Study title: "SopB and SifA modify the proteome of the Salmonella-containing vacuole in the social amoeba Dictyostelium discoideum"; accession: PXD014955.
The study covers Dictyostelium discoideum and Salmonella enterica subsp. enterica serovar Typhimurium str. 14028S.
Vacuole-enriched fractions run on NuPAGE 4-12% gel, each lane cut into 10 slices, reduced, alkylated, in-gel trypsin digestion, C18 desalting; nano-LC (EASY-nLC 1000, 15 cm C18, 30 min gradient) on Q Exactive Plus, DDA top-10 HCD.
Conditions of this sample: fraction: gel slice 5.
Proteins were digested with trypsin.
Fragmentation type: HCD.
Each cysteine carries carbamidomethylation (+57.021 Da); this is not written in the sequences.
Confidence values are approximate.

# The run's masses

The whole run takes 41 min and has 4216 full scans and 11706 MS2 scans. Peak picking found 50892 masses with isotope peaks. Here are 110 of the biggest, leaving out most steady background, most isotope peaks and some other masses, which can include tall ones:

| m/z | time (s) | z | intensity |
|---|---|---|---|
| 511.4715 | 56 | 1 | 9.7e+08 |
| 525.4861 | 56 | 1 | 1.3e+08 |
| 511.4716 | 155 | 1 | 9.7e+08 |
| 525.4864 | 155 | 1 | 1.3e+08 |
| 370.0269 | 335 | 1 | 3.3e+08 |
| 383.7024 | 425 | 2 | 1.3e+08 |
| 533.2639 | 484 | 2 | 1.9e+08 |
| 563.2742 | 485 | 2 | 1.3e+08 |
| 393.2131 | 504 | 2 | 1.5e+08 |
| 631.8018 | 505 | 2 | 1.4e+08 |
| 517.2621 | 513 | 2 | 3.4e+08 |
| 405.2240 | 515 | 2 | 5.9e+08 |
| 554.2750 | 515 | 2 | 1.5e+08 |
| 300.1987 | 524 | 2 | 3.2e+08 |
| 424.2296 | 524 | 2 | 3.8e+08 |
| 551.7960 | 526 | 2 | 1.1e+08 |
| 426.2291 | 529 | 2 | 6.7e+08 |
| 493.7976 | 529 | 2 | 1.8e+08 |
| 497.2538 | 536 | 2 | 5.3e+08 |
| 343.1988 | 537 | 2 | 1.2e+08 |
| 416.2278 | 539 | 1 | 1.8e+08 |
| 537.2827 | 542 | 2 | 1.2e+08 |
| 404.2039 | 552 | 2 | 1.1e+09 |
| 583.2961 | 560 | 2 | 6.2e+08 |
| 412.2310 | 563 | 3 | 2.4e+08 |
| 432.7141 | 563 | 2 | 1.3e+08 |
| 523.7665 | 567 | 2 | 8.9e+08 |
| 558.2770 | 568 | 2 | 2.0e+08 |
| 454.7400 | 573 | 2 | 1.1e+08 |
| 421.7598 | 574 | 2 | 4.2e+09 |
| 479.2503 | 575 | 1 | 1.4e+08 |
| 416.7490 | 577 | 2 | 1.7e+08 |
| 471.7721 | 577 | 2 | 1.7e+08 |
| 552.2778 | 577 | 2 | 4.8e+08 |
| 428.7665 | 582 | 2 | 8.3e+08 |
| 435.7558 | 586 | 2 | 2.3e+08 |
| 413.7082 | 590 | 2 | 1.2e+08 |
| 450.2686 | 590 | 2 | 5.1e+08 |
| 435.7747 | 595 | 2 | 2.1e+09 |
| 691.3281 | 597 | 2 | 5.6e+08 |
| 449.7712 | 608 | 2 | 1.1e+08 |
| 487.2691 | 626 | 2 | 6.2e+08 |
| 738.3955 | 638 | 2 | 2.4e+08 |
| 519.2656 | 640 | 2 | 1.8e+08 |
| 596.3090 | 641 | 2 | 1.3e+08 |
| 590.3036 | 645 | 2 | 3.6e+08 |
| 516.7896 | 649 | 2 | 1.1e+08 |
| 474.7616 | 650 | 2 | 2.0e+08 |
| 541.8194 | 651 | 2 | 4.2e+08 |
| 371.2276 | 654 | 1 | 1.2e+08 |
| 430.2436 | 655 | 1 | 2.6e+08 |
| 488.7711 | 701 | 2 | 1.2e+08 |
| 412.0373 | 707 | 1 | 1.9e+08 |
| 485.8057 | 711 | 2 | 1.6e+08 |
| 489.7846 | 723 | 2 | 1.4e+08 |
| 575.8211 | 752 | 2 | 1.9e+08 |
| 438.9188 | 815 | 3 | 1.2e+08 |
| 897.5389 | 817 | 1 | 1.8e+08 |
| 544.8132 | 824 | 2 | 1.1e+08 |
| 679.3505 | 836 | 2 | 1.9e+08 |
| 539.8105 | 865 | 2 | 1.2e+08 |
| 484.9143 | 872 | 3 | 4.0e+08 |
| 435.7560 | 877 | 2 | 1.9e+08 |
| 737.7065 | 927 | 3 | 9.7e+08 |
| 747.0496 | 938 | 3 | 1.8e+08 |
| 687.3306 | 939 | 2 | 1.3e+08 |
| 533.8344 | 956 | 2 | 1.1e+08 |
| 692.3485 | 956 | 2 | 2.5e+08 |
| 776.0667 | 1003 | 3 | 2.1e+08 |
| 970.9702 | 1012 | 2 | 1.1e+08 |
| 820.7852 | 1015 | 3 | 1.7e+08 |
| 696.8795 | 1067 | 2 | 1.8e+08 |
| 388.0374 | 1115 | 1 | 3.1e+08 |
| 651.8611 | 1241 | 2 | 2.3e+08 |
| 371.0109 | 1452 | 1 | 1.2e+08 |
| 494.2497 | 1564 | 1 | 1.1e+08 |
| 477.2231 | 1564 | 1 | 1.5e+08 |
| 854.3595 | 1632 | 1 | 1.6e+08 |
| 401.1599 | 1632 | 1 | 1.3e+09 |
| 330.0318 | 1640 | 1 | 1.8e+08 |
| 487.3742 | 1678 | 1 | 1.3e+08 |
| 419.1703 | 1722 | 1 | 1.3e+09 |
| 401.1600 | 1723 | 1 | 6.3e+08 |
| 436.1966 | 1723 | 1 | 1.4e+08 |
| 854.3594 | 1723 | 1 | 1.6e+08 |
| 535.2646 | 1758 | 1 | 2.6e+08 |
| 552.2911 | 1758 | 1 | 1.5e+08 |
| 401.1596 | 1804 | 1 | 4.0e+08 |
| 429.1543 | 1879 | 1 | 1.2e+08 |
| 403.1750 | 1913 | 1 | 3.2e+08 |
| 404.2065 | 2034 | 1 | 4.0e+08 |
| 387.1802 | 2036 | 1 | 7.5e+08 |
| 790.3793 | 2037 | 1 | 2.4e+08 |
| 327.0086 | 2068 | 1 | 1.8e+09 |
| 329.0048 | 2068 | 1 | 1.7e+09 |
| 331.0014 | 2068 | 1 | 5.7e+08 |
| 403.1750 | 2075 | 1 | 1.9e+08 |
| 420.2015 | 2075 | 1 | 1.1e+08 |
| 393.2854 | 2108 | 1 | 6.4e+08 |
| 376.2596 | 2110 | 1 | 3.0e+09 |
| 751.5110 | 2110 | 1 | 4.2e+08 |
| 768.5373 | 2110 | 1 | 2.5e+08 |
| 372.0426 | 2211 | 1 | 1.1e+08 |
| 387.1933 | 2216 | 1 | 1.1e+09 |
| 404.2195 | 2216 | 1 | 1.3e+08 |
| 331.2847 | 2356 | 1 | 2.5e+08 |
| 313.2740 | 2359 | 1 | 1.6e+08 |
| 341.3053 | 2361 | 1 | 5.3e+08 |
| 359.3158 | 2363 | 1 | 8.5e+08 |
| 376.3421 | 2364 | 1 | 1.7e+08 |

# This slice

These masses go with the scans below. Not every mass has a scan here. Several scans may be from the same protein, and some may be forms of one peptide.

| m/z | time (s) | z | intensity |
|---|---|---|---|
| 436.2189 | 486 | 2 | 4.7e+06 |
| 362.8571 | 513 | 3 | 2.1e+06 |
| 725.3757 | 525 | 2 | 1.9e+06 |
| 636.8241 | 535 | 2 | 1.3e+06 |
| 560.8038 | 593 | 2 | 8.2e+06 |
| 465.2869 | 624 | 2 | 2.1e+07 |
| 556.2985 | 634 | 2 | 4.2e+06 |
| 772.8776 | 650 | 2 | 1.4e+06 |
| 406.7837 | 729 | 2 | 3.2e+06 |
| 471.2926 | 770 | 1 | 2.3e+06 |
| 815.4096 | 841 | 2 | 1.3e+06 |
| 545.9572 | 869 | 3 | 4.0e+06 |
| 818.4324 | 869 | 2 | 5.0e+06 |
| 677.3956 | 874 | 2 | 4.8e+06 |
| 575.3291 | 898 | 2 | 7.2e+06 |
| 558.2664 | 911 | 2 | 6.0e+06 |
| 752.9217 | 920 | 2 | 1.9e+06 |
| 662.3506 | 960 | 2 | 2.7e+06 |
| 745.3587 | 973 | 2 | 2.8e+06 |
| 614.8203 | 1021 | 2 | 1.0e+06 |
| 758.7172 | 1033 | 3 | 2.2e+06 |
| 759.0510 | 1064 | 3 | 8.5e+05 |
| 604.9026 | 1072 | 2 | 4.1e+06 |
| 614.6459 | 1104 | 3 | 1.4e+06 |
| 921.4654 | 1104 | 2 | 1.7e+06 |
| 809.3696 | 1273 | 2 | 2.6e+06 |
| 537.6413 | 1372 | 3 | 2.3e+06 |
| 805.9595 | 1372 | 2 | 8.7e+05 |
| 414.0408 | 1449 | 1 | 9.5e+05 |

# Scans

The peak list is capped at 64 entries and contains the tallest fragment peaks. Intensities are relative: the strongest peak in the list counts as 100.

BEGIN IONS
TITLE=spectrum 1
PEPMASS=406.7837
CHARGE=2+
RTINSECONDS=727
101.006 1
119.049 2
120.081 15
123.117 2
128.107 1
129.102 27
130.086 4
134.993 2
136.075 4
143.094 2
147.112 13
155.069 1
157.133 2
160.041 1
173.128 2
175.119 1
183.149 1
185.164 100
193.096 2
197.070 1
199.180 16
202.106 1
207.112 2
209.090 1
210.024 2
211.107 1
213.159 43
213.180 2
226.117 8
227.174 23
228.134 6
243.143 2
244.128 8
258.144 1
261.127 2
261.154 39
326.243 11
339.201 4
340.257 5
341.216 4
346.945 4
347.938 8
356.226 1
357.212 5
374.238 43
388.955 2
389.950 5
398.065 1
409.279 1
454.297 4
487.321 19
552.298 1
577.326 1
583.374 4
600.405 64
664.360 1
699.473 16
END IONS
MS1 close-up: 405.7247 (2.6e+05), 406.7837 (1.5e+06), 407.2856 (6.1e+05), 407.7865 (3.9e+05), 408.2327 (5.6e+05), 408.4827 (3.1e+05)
Assignments: a2+ (185.16); y5+ (600.41); y3+ (374.24); b2+ (213.16); y2+ (261.15); y1-H2O+ (129.10); internal LI (227.17); y4+ (487.32); internal LI-CO (199.18); y6+ (699.47); y1+ (147.11); b3+ (326.24); y2-NH3+ (244.13); internal LN (228.13); internal LIL (340.26); y3-NH3+ (357.21); internal LILN (454.30); y5-NH3+ (583.37); y1-NH3+ (130.09); internal ILN (341.22); y2-H2O+ (243.14); y3-H2O+ (356.23)
Top candidate: IVLILNK 99%

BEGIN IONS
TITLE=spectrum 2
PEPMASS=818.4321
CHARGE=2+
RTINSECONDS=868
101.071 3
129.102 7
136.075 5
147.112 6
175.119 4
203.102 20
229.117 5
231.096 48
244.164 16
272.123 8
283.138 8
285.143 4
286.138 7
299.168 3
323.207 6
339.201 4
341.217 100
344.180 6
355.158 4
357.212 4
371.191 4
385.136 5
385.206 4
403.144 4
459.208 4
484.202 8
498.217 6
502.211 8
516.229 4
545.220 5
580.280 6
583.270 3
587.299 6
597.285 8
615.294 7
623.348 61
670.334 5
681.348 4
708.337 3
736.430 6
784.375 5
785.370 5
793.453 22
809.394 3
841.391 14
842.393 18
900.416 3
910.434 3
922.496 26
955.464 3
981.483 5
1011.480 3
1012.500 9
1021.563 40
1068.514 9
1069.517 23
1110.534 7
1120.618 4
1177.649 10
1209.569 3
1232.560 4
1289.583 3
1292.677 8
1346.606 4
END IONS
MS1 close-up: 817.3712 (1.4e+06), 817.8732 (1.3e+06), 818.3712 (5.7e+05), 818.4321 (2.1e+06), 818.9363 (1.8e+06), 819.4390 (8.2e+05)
Assignments: y3+ (341.22); y6+ (623.35); b2+ (231.10); y10+ (1021.56); y9+ (922.50); y8+ (793.45); a2+ (203.10); y2+ (244.16); y12+ (1177.65); internal DGV (272.12); y13+ (1292.68); b6-H2O+ (597.29); internal PGQ (283.14); internal IDG (286.14); b6+ (615.29); y1-H2O+ (129.10); y1+ (147.11); a6+ (587.30); b3+ (344.18); b5-H2O+ (498.22); y3-H2O+ (323.21); y7+ (736.43); internal ID (229.12); b4+ (459.21); internal IDGV (385.21); internal DGVV (371.19); b5+ (516.23); imm(Q) (101.07)
Top candidate: TEIDGVVEGLPGQPPK 99%

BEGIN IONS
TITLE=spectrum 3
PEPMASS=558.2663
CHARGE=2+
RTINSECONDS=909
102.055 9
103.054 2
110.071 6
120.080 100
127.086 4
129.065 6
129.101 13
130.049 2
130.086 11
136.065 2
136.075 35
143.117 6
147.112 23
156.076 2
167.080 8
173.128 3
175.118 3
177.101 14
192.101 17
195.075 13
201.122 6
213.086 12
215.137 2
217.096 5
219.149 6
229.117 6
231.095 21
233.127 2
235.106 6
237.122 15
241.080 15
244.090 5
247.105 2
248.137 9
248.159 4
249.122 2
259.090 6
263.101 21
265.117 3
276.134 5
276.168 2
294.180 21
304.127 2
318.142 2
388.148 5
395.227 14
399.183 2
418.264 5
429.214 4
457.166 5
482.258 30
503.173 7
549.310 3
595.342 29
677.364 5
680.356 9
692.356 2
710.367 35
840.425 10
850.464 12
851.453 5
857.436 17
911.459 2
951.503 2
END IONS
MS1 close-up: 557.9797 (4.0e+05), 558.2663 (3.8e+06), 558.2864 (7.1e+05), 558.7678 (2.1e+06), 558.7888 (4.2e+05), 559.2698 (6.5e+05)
Assignments: imm(F) (120.08); y6+ (710.37); y4+ (482.26); y5+ (595.34); y1+ (147.11); internal FD (263.10); y2+ (294.18); a2+ (231.10); y7+ (857.44); b2-H2O+ (241.08); y3+ (395.23); y1-H2O+ (129.10); y1-NH3+ (130.09); a1+ (102.06); b4-H2O+ (503.17); b2+ (259.09); internal DL (229.12); internal FD-CO (235.11); internal LS (201.12); b3-H2O+ (388.15); internal LS-CO (173.13); y6-H2O+ (692.36); internal TF (249.12); y2-H2O+ (276.17)
Top candidate: EEFDLSTFK 99%

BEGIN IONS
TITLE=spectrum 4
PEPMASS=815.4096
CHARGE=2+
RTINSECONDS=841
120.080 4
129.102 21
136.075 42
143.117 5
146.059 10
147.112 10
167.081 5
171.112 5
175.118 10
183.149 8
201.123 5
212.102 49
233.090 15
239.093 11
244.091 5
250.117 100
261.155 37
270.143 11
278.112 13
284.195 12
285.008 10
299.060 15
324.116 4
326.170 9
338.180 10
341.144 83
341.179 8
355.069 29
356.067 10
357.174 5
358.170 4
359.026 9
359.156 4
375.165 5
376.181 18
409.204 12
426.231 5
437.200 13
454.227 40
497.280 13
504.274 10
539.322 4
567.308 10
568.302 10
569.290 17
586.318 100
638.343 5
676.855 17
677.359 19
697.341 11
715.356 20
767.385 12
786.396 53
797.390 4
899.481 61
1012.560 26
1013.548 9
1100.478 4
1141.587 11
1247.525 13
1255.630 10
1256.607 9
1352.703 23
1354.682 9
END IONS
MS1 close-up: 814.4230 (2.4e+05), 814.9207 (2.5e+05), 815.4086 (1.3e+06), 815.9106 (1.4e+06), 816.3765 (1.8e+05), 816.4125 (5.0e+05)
Assignments: y5+ (586.32); a2+ (250.12); internal PNE (341.14); y8+ (899.48); y7+ (786.40); internal PN (212.10); imm(Y) (136.08); internal PNEI (454.23); y2+ (261.16); y9+ (1012.56); y12+ (1352.70); y1-H2O+ (129.10); y6+ (715.36); y12++ 13C (677.36); y3+ (376.18); y5-NH3+ (569.29); y12++ (676.86); b2+ (278.11); y1+ (147.11); y5-H2O+ (568.30); internal PNEIL (567.31); internal PID (326.17); b3+ (375.17); internal NE (244.09); internal NEI (357.17); y3-H2O+ (358.17); y3-NH3+ (359.16)
Top candidate: NYPNEILAEPIDNK 99%

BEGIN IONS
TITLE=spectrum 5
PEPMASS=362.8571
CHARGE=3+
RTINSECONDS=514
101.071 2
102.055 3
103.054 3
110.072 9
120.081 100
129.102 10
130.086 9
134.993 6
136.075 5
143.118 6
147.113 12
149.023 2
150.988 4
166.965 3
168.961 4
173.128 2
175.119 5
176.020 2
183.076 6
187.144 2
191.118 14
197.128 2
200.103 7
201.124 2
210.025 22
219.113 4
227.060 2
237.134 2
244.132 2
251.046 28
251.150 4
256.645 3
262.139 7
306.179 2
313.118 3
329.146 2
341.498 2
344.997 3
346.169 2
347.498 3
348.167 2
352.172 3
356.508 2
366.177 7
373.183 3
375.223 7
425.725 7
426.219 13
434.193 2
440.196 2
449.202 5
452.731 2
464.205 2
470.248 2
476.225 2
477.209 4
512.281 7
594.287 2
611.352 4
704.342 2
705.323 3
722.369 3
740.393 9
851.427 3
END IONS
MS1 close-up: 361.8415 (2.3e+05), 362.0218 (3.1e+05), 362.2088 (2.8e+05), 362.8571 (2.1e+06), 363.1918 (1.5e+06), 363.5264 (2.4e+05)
Assignments: imm(F) (120.08); a2+ (191.12); y7-NH3++ (426.22); y1+ (147.11); y1-H2O+ (129.10); y6+ (740.39); imm(H) (110.07); y1-NH3+ (130.09); y3+ (375.22); internal AQ (200.10); internal EVH (366.18); y4+ (512.28); y7-H2O++ (425.73); y2+ (262.14); y5+ (611.35); b2+ (219.11); internal HL (251.15); y7-NH3+ (851.43); imm(E) (102.06); y4++ (256.65); y5++ (306.18); internal EVH-H2O (348.17); internal VH (237.13); imm(Q) (101.07); y8++ (470.25); y2-H2O+ (244.13); internal AQE (329.15)
Top candidate: FAQEVHLDK 99%

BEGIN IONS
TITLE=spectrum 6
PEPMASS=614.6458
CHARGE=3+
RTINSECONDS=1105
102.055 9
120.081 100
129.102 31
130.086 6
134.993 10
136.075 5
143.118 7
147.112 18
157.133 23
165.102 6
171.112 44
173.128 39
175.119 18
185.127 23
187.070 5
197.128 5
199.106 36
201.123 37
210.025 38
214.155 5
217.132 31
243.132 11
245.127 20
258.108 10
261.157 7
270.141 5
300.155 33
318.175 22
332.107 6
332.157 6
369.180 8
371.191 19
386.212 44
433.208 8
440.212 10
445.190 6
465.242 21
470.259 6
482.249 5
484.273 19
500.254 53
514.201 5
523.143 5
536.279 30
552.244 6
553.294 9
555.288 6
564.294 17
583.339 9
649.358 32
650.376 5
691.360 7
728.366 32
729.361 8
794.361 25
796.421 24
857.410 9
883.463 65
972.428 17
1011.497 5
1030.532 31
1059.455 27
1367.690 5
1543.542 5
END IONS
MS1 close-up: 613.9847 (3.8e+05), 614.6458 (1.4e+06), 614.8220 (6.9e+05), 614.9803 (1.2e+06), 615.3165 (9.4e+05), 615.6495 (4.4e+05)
Assignments: y4+ (500.25); y3+ (386.21); b3+ (300.16); y6+ (728.37); y9+ (1059.46); b2+ (185.13); a2+ (157.13); b5+ (484.27); b4+ (371.19); y1+ (175.12); y8+ (972.43); internal IDNP (440.21); internal ADA (258.11); y7+ (857.41); b6+ (583.34); imm(E) (102.06); y3-NH3+ (369.18); internal LSDE (445.19); internal SDE (332.11)
Top candidate: LADALVSLSDEIDNPNR 99%

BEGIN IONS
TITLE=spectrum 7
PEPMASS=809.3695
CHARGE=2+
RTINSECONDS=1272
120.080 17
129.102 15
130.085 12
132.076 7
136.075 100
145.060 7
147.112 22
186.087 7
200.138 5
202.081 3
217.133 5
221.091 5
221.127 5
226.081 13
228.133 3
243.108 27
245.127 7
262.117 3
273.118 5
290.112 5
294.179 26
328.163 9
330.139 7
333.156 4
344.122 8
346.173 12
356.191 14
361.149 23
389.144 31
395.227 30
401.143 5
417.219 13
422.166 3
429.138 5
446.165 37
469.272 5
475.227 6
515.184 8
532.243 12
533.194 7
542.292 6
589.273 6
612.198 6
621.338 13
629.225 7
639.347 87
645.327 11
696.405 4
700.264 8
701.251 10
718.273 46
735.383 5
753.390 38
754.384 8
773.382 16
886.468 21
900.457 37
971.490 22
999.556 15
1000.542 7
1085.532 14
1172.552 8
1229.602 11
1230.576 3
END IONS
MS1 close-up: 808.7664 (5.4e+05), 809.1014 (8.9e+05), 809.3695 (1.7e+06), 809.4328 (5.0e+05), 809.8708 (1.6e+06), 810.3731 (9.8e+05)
Assignments: imm(Y) (136.08); y5+ (639.35); b7+ (718.27); y6+ (753.39); b4+ (446.17); y7+ (900.46); b3+ (389.14); y3+ (395.23); y2+ (294.18); a3+ (361.15); y1+ (147.11); y8+ (971.49); imm(F) (120.08); y1-H2O+ (129.10); y9+ (1085.53); b2+ (226.08); y5-H2O+ (621.34); y1-NH3+ (130.09); internal PFT (346.17); b7-NH3+ (701.25); internal PFT-H2O (328.16); b5-H2O+ (515.18); b7-H2O+ (700.26); internal GSNA (330.14); b6-H2O+ (629.23); internal NA (186.09); b5+ (533.19); internal PF (245.13); internal GS (145.06); y4+ (542.29); internal YG (221.09); b4-NH3+ (429.14); internal SNA (273.12); y6-H2O+ (735.38); internal PF-CO (217.13); internal NAF (333.16); internal SN (202.08); internal NYGS (422.17); internal FN (262.12)
Top candidate: [Gln->pyro-Glu]-QNYGSNAFNPFTFK 99%

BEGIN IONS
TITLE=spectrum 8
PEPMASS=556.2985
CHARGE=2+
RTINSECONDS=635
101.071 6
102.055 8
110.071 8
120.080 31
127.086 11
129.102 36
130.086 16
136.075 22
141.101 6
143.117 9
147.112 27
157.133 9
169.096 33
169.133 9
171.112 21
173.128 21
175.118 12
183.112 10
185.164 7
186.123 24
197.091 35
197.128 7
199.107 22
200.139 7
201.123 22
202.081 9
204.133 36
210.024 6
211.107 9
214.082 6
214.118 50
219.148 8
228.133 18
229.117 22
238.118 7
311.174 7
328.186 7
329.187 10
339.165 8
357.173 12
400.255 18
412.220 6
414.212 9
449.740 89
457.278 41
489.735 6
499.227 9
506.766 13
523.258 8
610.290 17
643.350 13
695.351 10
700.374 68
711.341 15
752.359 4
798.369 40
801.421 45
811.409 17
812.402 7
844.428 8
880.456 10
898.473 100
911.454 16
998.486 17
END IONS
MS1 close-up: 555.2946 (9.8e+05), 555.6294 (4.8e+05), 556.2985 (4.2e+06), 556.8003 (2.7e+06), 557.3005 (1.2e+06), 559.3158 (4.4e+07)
Assignments: y9+ (898.47); y9++ (449.74); y7+ (700.37); b2+ (214.12); y8+ (801.42); y5+ (457.28); y1-H2O+ (129.10); y2+ (204.13); b2-NH3+ (197.09); y1+ (147.11); a2+ (186.12); internal PT (199.11); internal PT-CO (171.11); y4+ (400.26); y1-NH3+ (130.09); y6+ (643.35); y10++ (506.77); y9-H2O+ (880.46); internal PTGWG (499.23); internal PV-CO (169.13); b3+ (311.17); internal PV (197.13); b4+ (412.22)
Top candidate: VNPTGWGPVGK 99%
Another precursor seems to contribute: ISISTSGGSFR, 2+, precursor 556.29. Ions: y1+ (175.12); b2+ (201.12); y5+ (523.26); y6+ (610.29); y7+ (711.34); y8+ (798.37); y9+ (911.45); y10+ (998.49)

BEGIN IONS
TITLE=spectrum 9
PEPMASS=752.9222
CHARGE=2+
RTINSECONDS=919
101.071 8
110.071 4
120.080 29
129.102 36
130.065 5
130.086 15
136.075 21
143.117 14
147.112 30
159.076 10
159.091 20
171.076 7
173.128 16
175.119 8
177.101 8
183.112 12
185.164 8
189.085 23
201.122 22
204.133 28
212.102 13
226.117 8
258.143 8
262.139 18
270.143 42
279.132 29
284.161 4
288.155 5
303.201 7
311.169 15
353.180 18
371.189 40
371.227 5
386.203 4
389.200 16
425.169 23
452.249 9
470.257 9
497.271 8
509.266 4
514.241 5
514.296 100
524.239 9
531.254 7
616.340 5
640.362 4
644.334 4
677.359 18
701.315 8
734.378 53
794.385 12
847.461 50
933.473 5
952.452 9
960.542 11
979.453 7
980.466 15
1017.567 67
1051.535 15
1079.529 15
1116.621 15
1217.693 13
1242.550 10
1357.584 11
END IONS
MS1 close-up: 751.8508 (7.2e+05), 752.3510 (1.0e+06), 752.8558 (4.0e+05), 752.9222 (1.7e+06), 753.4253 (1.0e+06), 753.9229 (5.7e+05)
Assignments: y5+ (514.30); y10+ (1017.57); y7+ (734.38); y8+ (847.46); b3-H2O+ (270.14); b4-H2O+ (371.19); y1-H2O+ (129.10); y1+ (147.11); y2+ (204.13); b2+ (189.09); internal VT (201.12); imm(Y) (136.08); y6+ (677.36); b4+ (389.20); internal VT-CO (173.13); internal PNV (311.17); y1-NH3+ (130.09); internal PN (212.10); y12+ (1217.69); internal VT-H2O (183.11); y9+ (960.54); b5-H2O+ (470.26); internal TVG (258.14); y5-NH3+ (497.27); y3+ (303.20); b2-H2O+ (171.08); internal TVGI (371.23); b3+ (288.16); b7-H2O+ (640.36)
Top candidate: TSVTVGIIGYPNVGK 99%

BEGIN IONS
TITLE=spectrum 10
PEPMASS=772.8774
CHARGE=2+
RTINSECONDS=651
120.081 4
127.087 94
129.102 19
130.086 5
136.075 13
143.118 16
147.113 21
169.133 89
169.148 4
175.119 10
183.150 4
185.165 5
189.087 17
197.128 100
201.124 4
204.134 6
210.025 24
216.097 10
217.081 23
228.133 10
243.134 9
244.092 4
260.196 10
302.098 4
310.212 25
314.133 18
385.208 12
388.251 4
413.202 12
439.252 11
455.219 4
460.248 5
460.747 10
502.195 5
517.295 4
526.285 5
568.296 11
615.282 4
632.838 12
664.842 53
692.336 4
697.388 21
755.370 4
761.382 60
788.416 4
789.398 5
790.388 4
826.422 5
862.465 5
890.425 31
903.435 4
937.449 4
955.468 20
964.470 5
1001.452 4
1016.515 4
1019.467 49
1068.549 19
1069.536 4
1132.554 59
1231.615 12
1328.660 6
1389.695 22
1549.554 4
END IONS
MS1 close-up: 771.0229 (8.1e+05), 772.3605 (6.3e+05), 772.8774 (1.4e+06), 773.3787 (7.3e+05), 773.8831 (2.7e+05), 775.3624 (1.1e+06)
Assignments: y6+ (761.38); y9+ (1132.55); y11++ (664.84); y8+ (1019.47); y7+ (890.43); internal PVI (310.21); b2+ (217.08); y1+ (147.11); y6-CH4SO+ (697.39); y8-CH4SO+ (955.47); y9-CH4SO+ (1068.55); y1-H2O+ (129.10); b3+ (314.13); a2+ (189.09); a4+ (385.21); b4+ (413.20); y11-CH4SO++ (632.84); y10+ (1231.62); internal PVIEE (568.30); internal EPVI (439.25); y2+ (260.20); y11+ (1328.66); y7-CH4SO+ (826.42); y1-NH3+ (130.09); internal PM[Oxidation]EQ (502.20); b5+ (526.29); y8-H2O+ (1001.45); y4+ (517.30); y3+ (388.25); internal PM[Oxidation]EQL (615.28)
Top candidate: SEPVIEEPM[Oxidation]EQLK 99%

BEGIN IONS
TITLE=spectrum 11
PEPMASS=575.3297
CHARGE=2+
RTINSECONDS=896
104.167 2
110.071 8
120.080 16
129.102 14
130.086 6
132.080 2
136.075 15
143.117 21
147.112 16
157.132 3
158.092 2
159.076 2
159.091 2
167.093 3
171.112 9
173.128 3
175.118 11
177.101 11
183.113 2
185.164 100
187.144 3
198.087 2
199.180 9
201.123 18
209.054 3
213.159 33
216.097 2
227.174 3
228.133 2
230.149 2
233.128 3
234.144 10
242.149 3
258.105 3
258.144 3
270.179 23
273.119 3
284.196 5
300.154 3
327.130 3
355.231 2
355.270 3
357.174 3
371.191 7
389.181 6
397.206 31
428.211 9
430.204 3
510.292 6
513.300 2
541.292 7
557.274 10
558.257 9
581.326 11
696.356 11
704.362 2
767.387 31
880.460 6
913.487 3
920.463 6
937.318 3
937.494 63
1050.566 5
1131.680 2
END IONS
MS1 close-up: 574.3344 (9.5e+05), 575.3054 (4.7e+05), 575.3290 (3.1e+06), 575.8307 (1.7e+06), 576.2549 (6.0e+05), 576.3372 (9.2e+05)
Assignments: a2+ (185.16); y9+ (937.49); b2+ (213.16); y7+ (767.39); y3+ (397.21); b3+ (270.18); internal LG-CO (143.12); y1+ (147.11); imm(Y) (136.08); y1-H2O+ (129.10); y5+ (581.33); y6+ (696.36); y2+ (234.14); internal LG (171.11); internal LADA (371.19); y1-NH3+ (130.09); y9-NH3+ (920.46); y4+ (510.29); internal LGL (284.20); internal GLA (242.15); internal LAD (300.15); internal GLAD (357.17); internal ADA (258.11); internal LGLA (355.23)
Top candidate: VLGLADAIYSK 99%

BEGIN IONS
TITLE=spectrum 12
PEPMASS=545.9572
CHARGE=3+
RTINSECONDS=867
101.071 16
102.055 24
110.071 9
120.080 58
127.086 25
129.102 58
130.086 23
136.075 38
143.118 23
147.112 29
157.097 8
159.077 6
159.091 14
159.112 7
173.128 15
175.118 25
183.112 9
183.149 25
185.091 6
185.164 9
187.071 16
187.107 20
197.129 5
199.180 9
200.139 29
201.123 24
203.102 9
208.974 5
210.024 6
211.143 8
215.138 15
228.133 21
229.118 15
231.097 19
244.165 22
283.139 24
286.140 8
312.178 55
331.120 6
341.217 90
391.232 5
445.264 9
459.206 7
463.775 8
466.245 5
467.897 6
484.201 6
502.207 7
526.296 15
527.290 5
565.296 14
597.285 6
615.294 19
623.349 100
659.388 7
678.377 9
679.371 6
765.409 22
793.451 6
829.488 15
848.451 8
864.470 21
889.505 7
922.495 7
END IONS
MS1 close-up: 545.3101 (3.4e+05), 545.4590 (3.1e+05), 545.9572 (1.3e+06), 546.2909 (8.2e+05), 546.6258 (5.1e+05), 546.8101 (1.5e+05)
The same neutral mass as scan 2, in a different charge state and at about the same time. The peaks in common include scan 2's b4+, b6+, y1+, y2+, y3+, y6+, y8+ and y9+.
Assignments: y6+ (623.35); y3+ (341.22); y1-H2O+ (129.10); y6++ (312.18); y1+ (147.11); internal PGQ (283.14); imm(E) (102.06); y1-NH3+ (130.09); y2+ (244.17); b2+ (231.10); b6+ (615.29); imm(Q) (101.07); y5+ (526.30); a2+ (203.10); internal IDG (286.14); b4+ (459.21); y9+ (922.50); y8+ (793.45); b6-H2O+ (597.29)
Top candidate: TEIDGVVEGLPGQPPK 99%

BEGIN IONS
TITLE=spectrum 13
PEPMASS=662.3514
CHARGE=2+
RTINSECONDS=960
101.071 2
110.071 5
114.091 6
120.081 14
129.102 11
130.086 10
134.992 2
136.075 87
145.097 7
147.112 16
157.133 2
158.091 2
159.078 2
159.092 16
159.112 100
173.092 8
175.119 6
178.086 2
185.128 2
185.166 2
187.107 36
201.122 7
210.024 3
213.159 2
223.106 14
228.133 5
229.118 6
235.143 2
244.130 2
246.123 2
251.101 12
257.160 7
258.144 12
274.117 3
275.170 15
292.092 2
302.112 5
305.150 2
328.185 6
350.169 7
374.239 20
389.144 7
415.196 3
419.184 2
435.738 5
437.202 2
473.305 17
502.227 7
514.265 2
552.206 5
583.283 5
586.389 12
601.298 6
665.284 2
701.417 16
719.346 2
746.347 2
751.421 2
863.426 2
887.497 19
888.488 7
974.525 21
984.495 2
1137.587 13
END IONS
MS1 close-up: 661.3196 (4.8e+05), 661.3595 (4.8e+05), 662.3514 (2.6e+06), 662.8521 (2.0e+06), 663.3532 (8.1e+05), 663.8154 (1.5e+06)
Assignments: a2+ (159.11); imm(Y) (136.08); b2+ (187.11); y8+ (974.53); y3+ (374.24); y7+ (887.50); y4+ (473.31); y1+ (147.11); y6+ (701.42); imm(W) (159.09); y2+ (275.17); internal YS-CO (223.11); y9+ (1137.59); internal YS (251.10); y5+ (586.39); y2-NH3+ (258.14); y1-H2O+ (129.10); y1-NH3+ (130.09); y2-H2O+ (257.16); b3+ (350.17); internal DI-CO (201.12); internal SWD (389.14); internal SWDI (502.23); internal DI (229.12); internal DIV (328.19); internal YSWD (552.21); y7-NH3++ (435.74); internal VQ (228.13); internal WD (302.11); internal SW (274.12); internal WDI (415.20); imm(Q) (101.07); internal SW-CO (246.12); internal IV (213.16); internal WDIV (514.27); b4+ (437.20); internal IV-CO (185.17)
Top candidate: SVYSWDIVVQK 99%

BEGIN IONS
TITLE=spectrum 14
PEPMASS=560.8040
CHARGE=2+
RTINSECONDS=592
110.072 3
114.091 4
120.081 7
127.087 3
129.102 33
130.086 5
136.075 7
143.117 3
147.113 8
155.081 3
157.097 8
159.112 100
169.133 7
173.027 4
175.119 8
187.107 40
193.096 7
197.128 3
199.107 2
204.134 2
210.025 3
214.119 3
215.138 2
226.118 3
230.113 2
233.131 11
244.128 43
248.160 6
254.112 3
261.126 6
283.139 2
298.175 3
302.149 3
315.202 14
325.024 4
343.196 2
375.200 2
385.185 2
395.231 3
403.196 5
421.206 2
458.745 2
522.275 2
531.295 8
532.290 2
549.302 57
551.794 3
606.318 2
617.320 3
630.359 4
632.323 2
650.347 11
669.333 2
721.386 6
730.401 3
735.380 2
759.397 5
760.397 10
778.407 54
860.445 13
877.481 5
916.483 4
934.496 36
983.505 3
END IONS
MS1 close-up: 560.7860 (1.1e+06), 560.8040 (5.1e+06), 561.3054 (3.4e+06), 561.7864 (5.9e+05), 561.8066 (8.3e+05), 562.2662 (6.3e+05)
Assignments: a2+ (159.11); y5+ (549.30); y8+ (778.41); b3+ (244.13); b2+ (187.11); y10+ (934.50); y1-H2O+ (129.10); a4+ (315.20); y9-NH3+ (860.45); y6+ (650.35); y8-H2O+ (760.40); y1+ (147.11); internal VG (157.10); y5-H2O+ (531.30); imm(F) (120.08); y7+ (721.39); y2+ (248.16); y9+ (877.48); internal TPGF (403.20); y1-NH3+ (130.09); y10-H2O+ (916.48); y3+ (395.23); internal PG (155.08); internal PG-CO (127.09); b3-H2O+ (226.12); internal PGF (302.15); internal GVG (214.12); precursor-H2O++ (551.79); y10-H2O++ (458.75); b4+ (343.20); internal TP (199.11); internal GAT (230.11)
Top candidate: SVGVGATPGFTK 99%

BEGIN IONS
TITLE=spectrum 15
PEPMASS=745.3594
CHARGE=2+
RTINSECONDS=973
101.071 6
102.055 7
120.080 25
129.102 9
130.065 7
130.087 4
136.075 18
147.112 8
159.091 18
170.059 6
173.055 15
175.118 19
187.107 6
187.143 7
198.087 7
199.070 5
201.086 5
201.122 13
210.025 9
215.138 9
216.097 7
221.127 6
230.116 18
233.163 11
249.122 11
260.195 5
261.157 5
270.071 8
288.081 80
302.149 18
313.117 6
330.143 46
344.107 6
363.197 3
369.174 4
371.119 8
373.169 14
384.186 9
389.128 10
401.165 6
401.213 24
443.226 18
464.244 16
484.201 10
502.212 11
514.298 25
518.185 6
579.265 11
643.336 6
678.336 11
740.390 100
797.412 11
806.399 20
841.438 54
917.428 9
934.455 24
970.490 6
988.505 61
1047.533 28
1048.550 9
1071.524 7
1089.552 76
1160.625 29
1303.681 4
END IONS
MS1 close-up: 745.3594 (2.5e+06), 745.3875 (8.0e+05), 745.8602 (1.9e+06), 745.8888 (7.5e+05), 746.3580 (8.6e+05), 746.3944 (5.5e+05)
Assignments: y6+ (740.39); b3+ (288.08); y9+ (1089.55); y8+ (988.51); y7+ (841.44); y4+ (514.30); imm(F) (120.08); y3+ (401.21); y1+ (175.12); b2+ (173.06); a4+ (373.17); b5+ (502.21); internal TF (249.12); b5-H2O+ (484.20); y3-NH3+ (384.19); internal IT (215.14); b3-H2O+ (270.07); internal IT-CO (187.14); imm(E) (102.06); b4+ (401.17); y8-H2O+ (970.49); y5+ (643.34); internal TF-CO (221.13)
Top candidate: DGDITFTPELPER 99%

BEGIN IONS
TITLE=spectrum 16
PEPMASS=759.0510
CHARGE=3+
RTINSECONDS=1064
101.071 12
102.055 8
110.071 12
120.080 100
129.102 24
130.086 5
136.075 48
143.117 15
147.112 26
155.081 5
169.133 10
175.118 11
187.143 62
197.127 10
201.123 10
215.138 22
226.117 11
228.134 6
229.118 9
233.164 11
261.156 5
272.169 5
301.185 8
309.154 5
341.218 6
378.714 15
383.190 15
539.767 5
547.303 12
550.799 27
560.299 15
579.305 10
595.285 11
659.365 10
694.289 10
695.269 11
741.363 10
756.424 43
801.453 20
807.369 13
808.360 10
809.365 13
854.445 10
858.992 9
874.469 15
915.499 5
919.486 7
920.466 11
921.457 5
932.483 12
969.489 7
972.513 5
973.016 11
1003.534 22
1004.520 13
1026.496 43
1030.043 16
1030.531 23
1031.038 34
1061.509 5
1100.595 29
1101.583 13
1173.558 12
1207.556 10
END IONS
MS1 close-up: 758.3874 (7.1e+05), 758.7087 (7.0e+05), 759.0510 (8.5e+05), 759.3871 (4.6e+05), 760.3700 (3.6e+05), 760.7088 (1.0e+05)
Assignments: imm(F) (120.08); imm(Y) (136.08); y7+ (756.42); y1+ (147.11); y1-H2O+ (129.10); y5+ (560.30); y7++ (378.71); internal PVAD (383.19); b7+ (807.37); imm(Q) (101.07); imm(H) (110.07); b8+ (920.47); b11-NH3++ (595.29); b6+ (694.29); y6+ (659.37); y8+ (919.49); y2+ (261.16); b10++ (539.77); y1-NH3+ (130.09); b10-NH3+ (1061.51)
Top candidate: DNNNHVILGTQFYPVADLNK isolated at M+3 90%; DNNNHVILGTQ[Deamidated]FYPVADLNK isolated at M+2 5%

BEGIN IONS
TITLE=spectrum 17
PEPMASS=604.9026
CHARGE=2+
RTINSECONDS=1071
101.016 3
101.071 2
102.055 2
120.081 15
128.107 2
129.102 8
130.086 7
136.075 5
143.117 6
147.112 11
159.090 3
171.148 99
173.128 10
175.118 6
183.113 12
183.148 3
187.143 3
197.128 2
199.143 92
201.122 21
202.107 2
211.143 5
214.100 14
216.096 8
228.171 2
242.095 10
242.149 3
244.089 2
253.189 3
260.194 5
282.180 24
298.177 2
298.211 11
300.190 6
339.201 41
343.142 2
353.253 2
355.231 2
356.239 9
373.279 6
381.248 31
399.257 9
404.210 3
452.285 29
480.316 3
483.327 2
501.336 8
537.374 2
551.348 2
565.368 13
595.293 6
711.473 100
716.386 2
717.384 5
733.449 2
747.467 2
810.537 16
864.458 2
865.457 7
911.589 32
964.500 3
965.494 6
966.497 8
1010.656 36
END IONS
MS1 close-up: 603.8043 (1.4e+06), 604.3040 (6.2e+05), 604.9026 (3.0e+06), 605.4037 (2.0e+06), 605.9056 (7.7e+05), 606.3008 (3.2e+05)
Assignments: y6+ (711.47); a2+ (171.15); b2+ (199.14); internal PLQ (339.20); y9+ (1010.66); y8+ (911.59); b4-H2O+ (381.25); internal PLQI (452.29); internal VVT-H2O (282.18); internal VT (201.12); y7+ (810.54); internal PLQIL (565.37); internal VT-H2O (183.11); y1+ (147.11); b3+ (298.21); internal VT-CO (173.13); b4+ (399.26); y6++ (356.24); y1-H2O+ (129.10); y4+ (501.34); y1-NH3+ (130.09); y3+ (373.28); internal VVT (300.19); y2+ (260.19); internal PL (211.14); b5-H2O+ (480.32); internal PL-CO (183.15); internal LQ (242.15); imm(Q) (101.07); internal LQI (355.23); internal VP (197.13); y4-H2O+ (483.33)
Top candidate: VVVTVPLQILK 99%

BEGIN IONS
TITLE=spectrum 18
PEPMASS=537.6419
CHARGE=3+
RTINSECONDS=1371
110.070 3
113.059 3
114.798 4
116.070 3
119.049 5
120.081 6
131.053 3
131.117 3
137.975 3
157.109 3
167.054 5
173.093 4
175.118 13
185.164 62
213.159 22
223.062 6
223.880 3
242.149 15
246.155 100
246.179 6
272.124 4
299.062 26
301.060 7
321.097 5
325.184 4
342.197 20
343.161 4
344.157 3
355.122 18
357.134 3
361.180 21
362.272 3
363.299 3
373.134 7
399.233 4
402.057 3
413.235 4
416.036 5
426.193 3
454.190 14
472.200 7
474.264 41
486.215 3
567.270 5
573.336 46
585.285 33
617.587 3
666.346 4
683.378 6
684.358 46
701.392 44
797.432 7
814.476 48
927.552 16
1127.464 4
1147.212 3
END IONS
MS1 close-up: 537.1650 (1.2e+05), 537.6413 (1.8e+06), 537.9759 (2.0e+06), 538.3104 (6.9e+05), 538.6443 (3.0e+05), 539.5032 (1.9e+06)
Assignments: y2+ (246.16); a2+ (185.16); y7+ (814.48); b7+ (684.36); y5+ (573.34); y6+ (701.39); y4+ (474.26); b6+ (585.29); b2+ (213.16); y3+ (361.18); b3+ (342.20); y8+ (927.55); internal LQ (242.15); y1+ (175.12); b8+ (797.43); internal EAGD (373.13); y6-H2O+ (683.38); b6-H2O+ (567.27); internal GDV (272.12); b4+ (413.24); b7-H2O+ (666.35); y7-NH3++ (399.23); internal AGDV (343.16); y1-H2O+ (157.11); y3-NH3+ (344.16)
Top candidate: VIEAGDVILQVLDAR 99%

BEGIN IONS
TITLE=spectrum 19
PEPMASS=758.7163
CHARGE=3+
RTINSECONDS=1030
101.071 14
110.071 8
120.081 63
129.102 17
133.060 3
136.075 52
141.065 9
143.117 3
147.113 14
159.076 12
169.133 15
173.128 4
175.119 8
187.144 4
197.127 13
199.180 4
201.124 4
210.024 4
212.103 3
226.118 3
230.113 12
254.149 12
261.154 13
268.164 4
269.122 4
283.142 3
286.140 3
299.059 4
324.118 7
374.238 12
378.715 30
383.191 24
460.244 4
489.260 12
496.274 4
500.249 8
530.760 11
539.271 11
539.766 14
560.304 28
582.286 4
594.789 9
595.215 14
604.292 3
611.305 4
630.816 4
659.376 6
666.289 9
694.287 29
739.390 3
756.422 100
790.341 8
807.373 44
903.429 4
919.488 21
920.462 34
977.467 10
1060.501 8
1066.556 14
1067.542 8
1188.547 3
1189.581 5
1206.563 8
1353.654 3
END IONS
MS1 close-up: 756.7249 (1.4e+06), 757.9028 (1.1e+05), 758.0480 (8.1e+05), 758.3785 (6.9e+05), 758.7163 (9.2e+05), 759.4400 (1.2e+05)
Assignments: y7+ (756.42); imm(F) (120.08); imm(Y) (136.08); b7+ (807.37); b8+ (920.46); y7++ (378.72); b6+ (694.29); y5+ (560.30); internal PVAD (383.19); y8+ (919.49); y1-H2O+ (129.10); internal PV-CO (169.13); b5+ (595.22); y9+ (1066.56); b10++ (539.77); y1+ (147.11); imm(Q) (101.07); internal PV (197.13); y2+ (261.15); internal TQ (230.11); y4+ (489.26); y3+ (374.24); internal GT (159.08); b10-H2O++ (530.76); b9+ (977.47); b11-H2O++ (594.79); internal GT-H2O (141.07); a6+ (666.29); imm(H) (110.07); b11+ (1206.56); b10-H2O+ (1060.50); b7-NH3+ (790.34); y6+ (659.38); y8++ (460.24); internal PVADL (496.27); b8-NH3+ (903.43); internal PVA (268.16); internal TQ-H2O (212.10); b12+ (1353.65); y7-NH3+ (739.39); internal VAD (286.14)
Top candidate: DNNNHVILGTQFYPVADLNK isolated at M+2 98%

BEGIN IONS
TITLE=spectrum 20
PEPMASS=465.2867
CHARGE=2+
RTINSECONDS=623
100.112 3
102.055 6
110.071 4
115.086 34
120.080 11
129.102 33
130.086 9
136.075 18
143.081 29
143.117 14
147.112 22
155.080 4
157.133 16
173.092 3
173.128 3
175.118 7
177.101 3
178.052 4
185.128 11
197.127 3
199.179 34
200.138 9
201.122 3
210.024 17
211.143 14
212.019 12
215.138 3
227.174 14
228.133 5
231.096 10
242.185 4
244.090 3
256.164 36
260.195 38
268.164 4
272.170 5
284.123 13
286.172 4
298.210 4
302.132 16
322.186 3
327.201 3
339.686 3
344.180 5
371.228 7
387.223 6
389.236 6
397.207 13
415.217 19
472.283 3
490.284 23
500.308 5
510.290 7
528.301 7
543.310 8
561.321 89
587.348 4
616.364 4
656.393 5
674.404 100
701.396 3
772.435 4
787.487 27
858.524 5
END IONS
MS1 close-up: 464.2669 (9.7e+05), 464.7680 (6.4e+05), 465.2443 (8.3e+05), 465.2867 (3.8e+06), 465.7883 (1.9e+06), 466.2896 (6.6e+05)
Assignments: y6+ (674.40); y5+ (561.32); y2+ (260.20); b3+ (256.16); internal IL-CO (199.18); a2+ (115.09); y1-H2O+ (129.10); b2+ (143.08); y7+ (787.49); y4+ (490.28); y1+ (147.11); internal LATE (415.22); internal AI-CO (157.13); internal ATE (302.13); internal IL (227.17); internal ATE-H2O (284.12); internal AI (185.13); internal TE (231.10); y1-NH3+ (130.09); y5-H2O+ (543.31); y3-H2O+ (371.23); imm(E) (102.06); y3+ (389.24); y6-H2O+ (656.39); y8+ (858.52); internal TEI (344.18); internal AT-H2O (155.08); internal AIL (298.21); internal LAT (286.17); y2-H2O+ (242.19); internal LAT-H2O (268.16); internal AT (173.09)
Top candidate: AAILATEIK 99%

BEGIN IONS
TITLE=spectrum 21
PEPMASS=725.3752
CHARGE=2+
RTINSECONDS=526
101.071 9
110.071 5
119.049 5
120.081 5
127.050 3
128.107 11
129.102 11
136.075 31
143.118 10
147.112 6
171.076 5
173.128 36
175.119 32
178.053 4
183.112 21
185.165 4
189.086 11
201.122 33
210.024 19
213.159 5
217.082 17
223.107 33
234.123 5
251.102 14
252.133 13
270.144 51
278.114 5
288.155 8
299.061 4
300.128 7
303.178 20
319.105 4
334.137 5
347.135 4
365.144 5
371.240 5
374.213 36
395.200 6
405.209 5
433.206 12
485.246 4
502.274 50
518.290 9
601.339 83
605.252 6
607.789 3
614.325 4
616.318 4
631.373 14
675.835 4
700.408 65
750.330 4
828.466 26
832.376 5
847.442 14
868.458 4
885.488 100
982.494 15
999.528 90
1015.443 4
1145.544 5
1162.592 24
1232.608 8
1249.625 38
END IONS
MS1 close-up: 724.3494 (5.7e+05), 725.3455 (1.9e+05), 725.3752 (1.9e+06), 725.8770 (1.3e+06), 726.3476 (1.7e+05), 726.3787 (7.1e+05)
Assignments: y8+ (885.49); y9+ (999.53); y5+ (601.34); y6+ (700.41); b3-H2O+ (270.14); y4+ (502.27); y11+ (1249.63); y3+ (374.21); a2+ (173.13); b2+ (201.12); internal SY-CO (223.11); y1+ (175.12); imm(Y) (136.08); y7+ (828.47); y10+ (1162.59); b2-H2O+ (183.11); y2+ (303.18); y9-NH3+ (982.49); internal SY (251.10); b4-H2O+ (433.21); internal TS (189.09); imm(Q) (101.07); y11-NH3+ (1232.61); b3+ (288.16); internal NGQ (300.13); b6-NH3+ (605.25); internal SYN (365.14); internal TS-H2O (171.08); internal YN (278.11); b8-NH3+ (832.38); internal SYN-H2O (347.14); y11-H2O++ (616.32); y8-NH3+ (868.46); y4-NH3+ (485.25); y12++ (675.84)
Top candidate: VTSYNGQVVQAQR 99%

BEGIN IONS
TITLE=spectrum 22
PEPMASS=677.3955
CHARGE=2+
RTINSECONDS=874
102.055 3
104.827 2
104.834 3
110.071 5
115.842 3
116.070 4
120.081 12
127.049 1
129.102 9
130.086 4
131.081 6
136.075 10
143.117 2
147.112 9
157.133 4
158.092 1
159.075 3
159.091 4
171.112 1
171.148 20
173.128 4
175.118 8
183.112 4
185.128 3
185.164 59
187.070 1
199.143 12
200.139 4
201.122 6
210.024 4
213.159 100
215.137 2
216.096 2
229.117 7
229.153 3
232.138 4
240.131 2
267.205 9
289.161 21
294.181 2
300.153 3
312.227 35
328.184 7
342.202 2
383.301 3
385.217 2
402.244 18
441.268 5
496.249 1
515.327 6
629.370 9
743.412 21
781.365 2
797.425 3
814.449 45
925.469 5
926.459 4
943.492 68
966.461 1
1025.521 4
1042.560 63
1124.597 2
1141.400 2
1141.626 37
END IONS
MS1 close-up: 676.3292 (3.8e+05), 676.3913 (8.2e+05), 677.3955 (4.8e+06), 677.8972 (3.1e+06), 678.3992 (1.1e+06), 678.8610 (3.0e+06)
Assignments: b2+ (213.16); y9+ (943.49); y10+ (1042.56); a2+ (185.16); y8+ (814.45); y11+ (1141.63); b3+ (312.23); y3+ (289.16); y7+ (743.41); internal VV-CO (171.15); y4+ (402.24); internal VV (199.14); y6+ (629.37); y1+ (175.12); internal VVE (328.18); internal VE (229.12); internal VE-CO (201.12); y5+ (515.33); internal LVVE (441.27); y9-NH3+ (926.46); y2+ (232.14); y8-NH3+ (797.43); internal VEA (300.15); imm(E) (102.06); internal IG-CO (143.12); y4-NH3+ (385.22); y11-NH3+ (1124.60); internal IG (171.11); y1-NH3+ (158.09)
Top candidate: VLVVEANNIIGGR 99%

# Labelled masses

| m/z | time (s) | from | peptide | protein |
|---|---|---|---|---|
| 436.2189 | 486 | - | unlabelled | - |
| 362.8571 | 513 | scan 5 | FAQEVHLDK | gnl3 |
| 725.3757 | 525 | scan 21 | VTSYNGQVVQAQR | Amine oxidase domain-containing protein (Q54HR9) |
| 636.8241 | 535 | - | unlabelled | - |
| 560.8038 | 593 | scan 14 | SVGVGATPGFTK | gnl3 |
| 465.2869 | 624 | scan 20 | AAILATEIK | eif3d (or a close relative) |
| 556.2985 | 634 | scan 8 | VNPTGWGPVGK | eif3d |
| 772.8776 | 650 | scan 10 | SEPVIEEPM[Oxidation]EQLK | osbF |
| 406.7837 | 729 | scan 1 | IVLILNK | gnl3 |
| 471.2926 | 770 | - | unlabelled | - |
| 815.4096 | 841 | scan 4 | NYPNEILAEPIDNK | Amine oxidase domain-containing protein (Q54HR9) |
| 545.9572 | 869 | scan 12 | TEIDGVVEGLPGQPPK | eif3d |
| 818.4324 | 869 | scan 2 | TEIDGVVEGLPGQPPK | eif3d |
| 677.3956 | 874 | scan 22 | VLVVEANNIIGGR | Amine oxidase domain-containing protein (Q54HR9) |
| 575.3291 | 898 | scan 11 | VLGLADAIYSK | Amine oxidase domain-containing protein (Q54HR9) |
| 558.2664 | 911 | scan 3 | EEFDLSTFK | eif3d |
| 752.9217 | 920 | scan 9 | TSVTVGIIGYPNVGK | gnl3 |
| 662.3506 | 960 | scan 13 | SVYSWDIVVQK | eif3d |
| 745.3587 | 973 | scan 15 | DGDITFTPELPER | Amine oxidase domain-containing protein (Q54HR9) |
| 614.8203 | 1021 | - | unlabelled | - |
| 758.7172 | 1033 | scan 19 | DNNNHVILGTQFYPVADLNK isolated at M+2 | eif3d |
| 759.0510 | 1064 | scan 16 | DNNNHVILGTQFYPVADLNK isolated at M+3 | eif3d |
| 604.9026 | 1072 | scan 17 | VVVTVPLQILK | Amine oxidase domain-containing protein (Q54HR9) |
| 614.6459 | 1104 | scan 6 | LADALVSLSDEIDNPNR | Amine oxidase domain-containing protein (Q54HR9) |
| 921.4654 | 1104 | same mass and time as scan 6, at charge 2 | LADALVSLSDEIDNPNR | Amine oxidase domain-containing protein (Q54HR9) |
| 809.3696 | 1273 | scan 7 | [Gln->pyro-Glu]-QNYGSNAFNPFTFK | eif3d |
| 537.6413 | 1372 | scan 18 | VIEAGDVILQVLDAR | gnl3 |
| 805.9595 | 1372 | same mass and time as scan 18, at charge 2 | VIEAGDVILQVLDAR | gnl3 |
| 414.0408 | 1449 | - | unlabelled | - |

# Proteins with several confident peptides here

- Scans 1, 5, 9, 14 and 18: 5 peptides of Guanine nucleotide-binding protein-like 3 homolog (gnl3, Q54KS4). These scans cover residues 141-155, 178-184, 262-276 and 288-308 of its 615 residues.
- Scans 2, 3, 7, 8, 12, 13, 16, 19 and 20: 7 peptides of Eukaryotic translation initiation factor 3 subunit D (eif3d, Q554U9). These scans cover residues 10-20, 54-67, 152-160, 240-250, 350-365, 393-401 and 434-453 of its 527 residues. 1 of the peptides could also come from a close relative.
- Scans 4, 6, 11, 15, 17, 21 and 22: 7 peptides of Amine oxidase domain-containing protein (DDB_G0289265, Q54HR9). These scans cover residues 30-42, 118-134, 151-161, 228-264 and 404-417 of its 464 residues.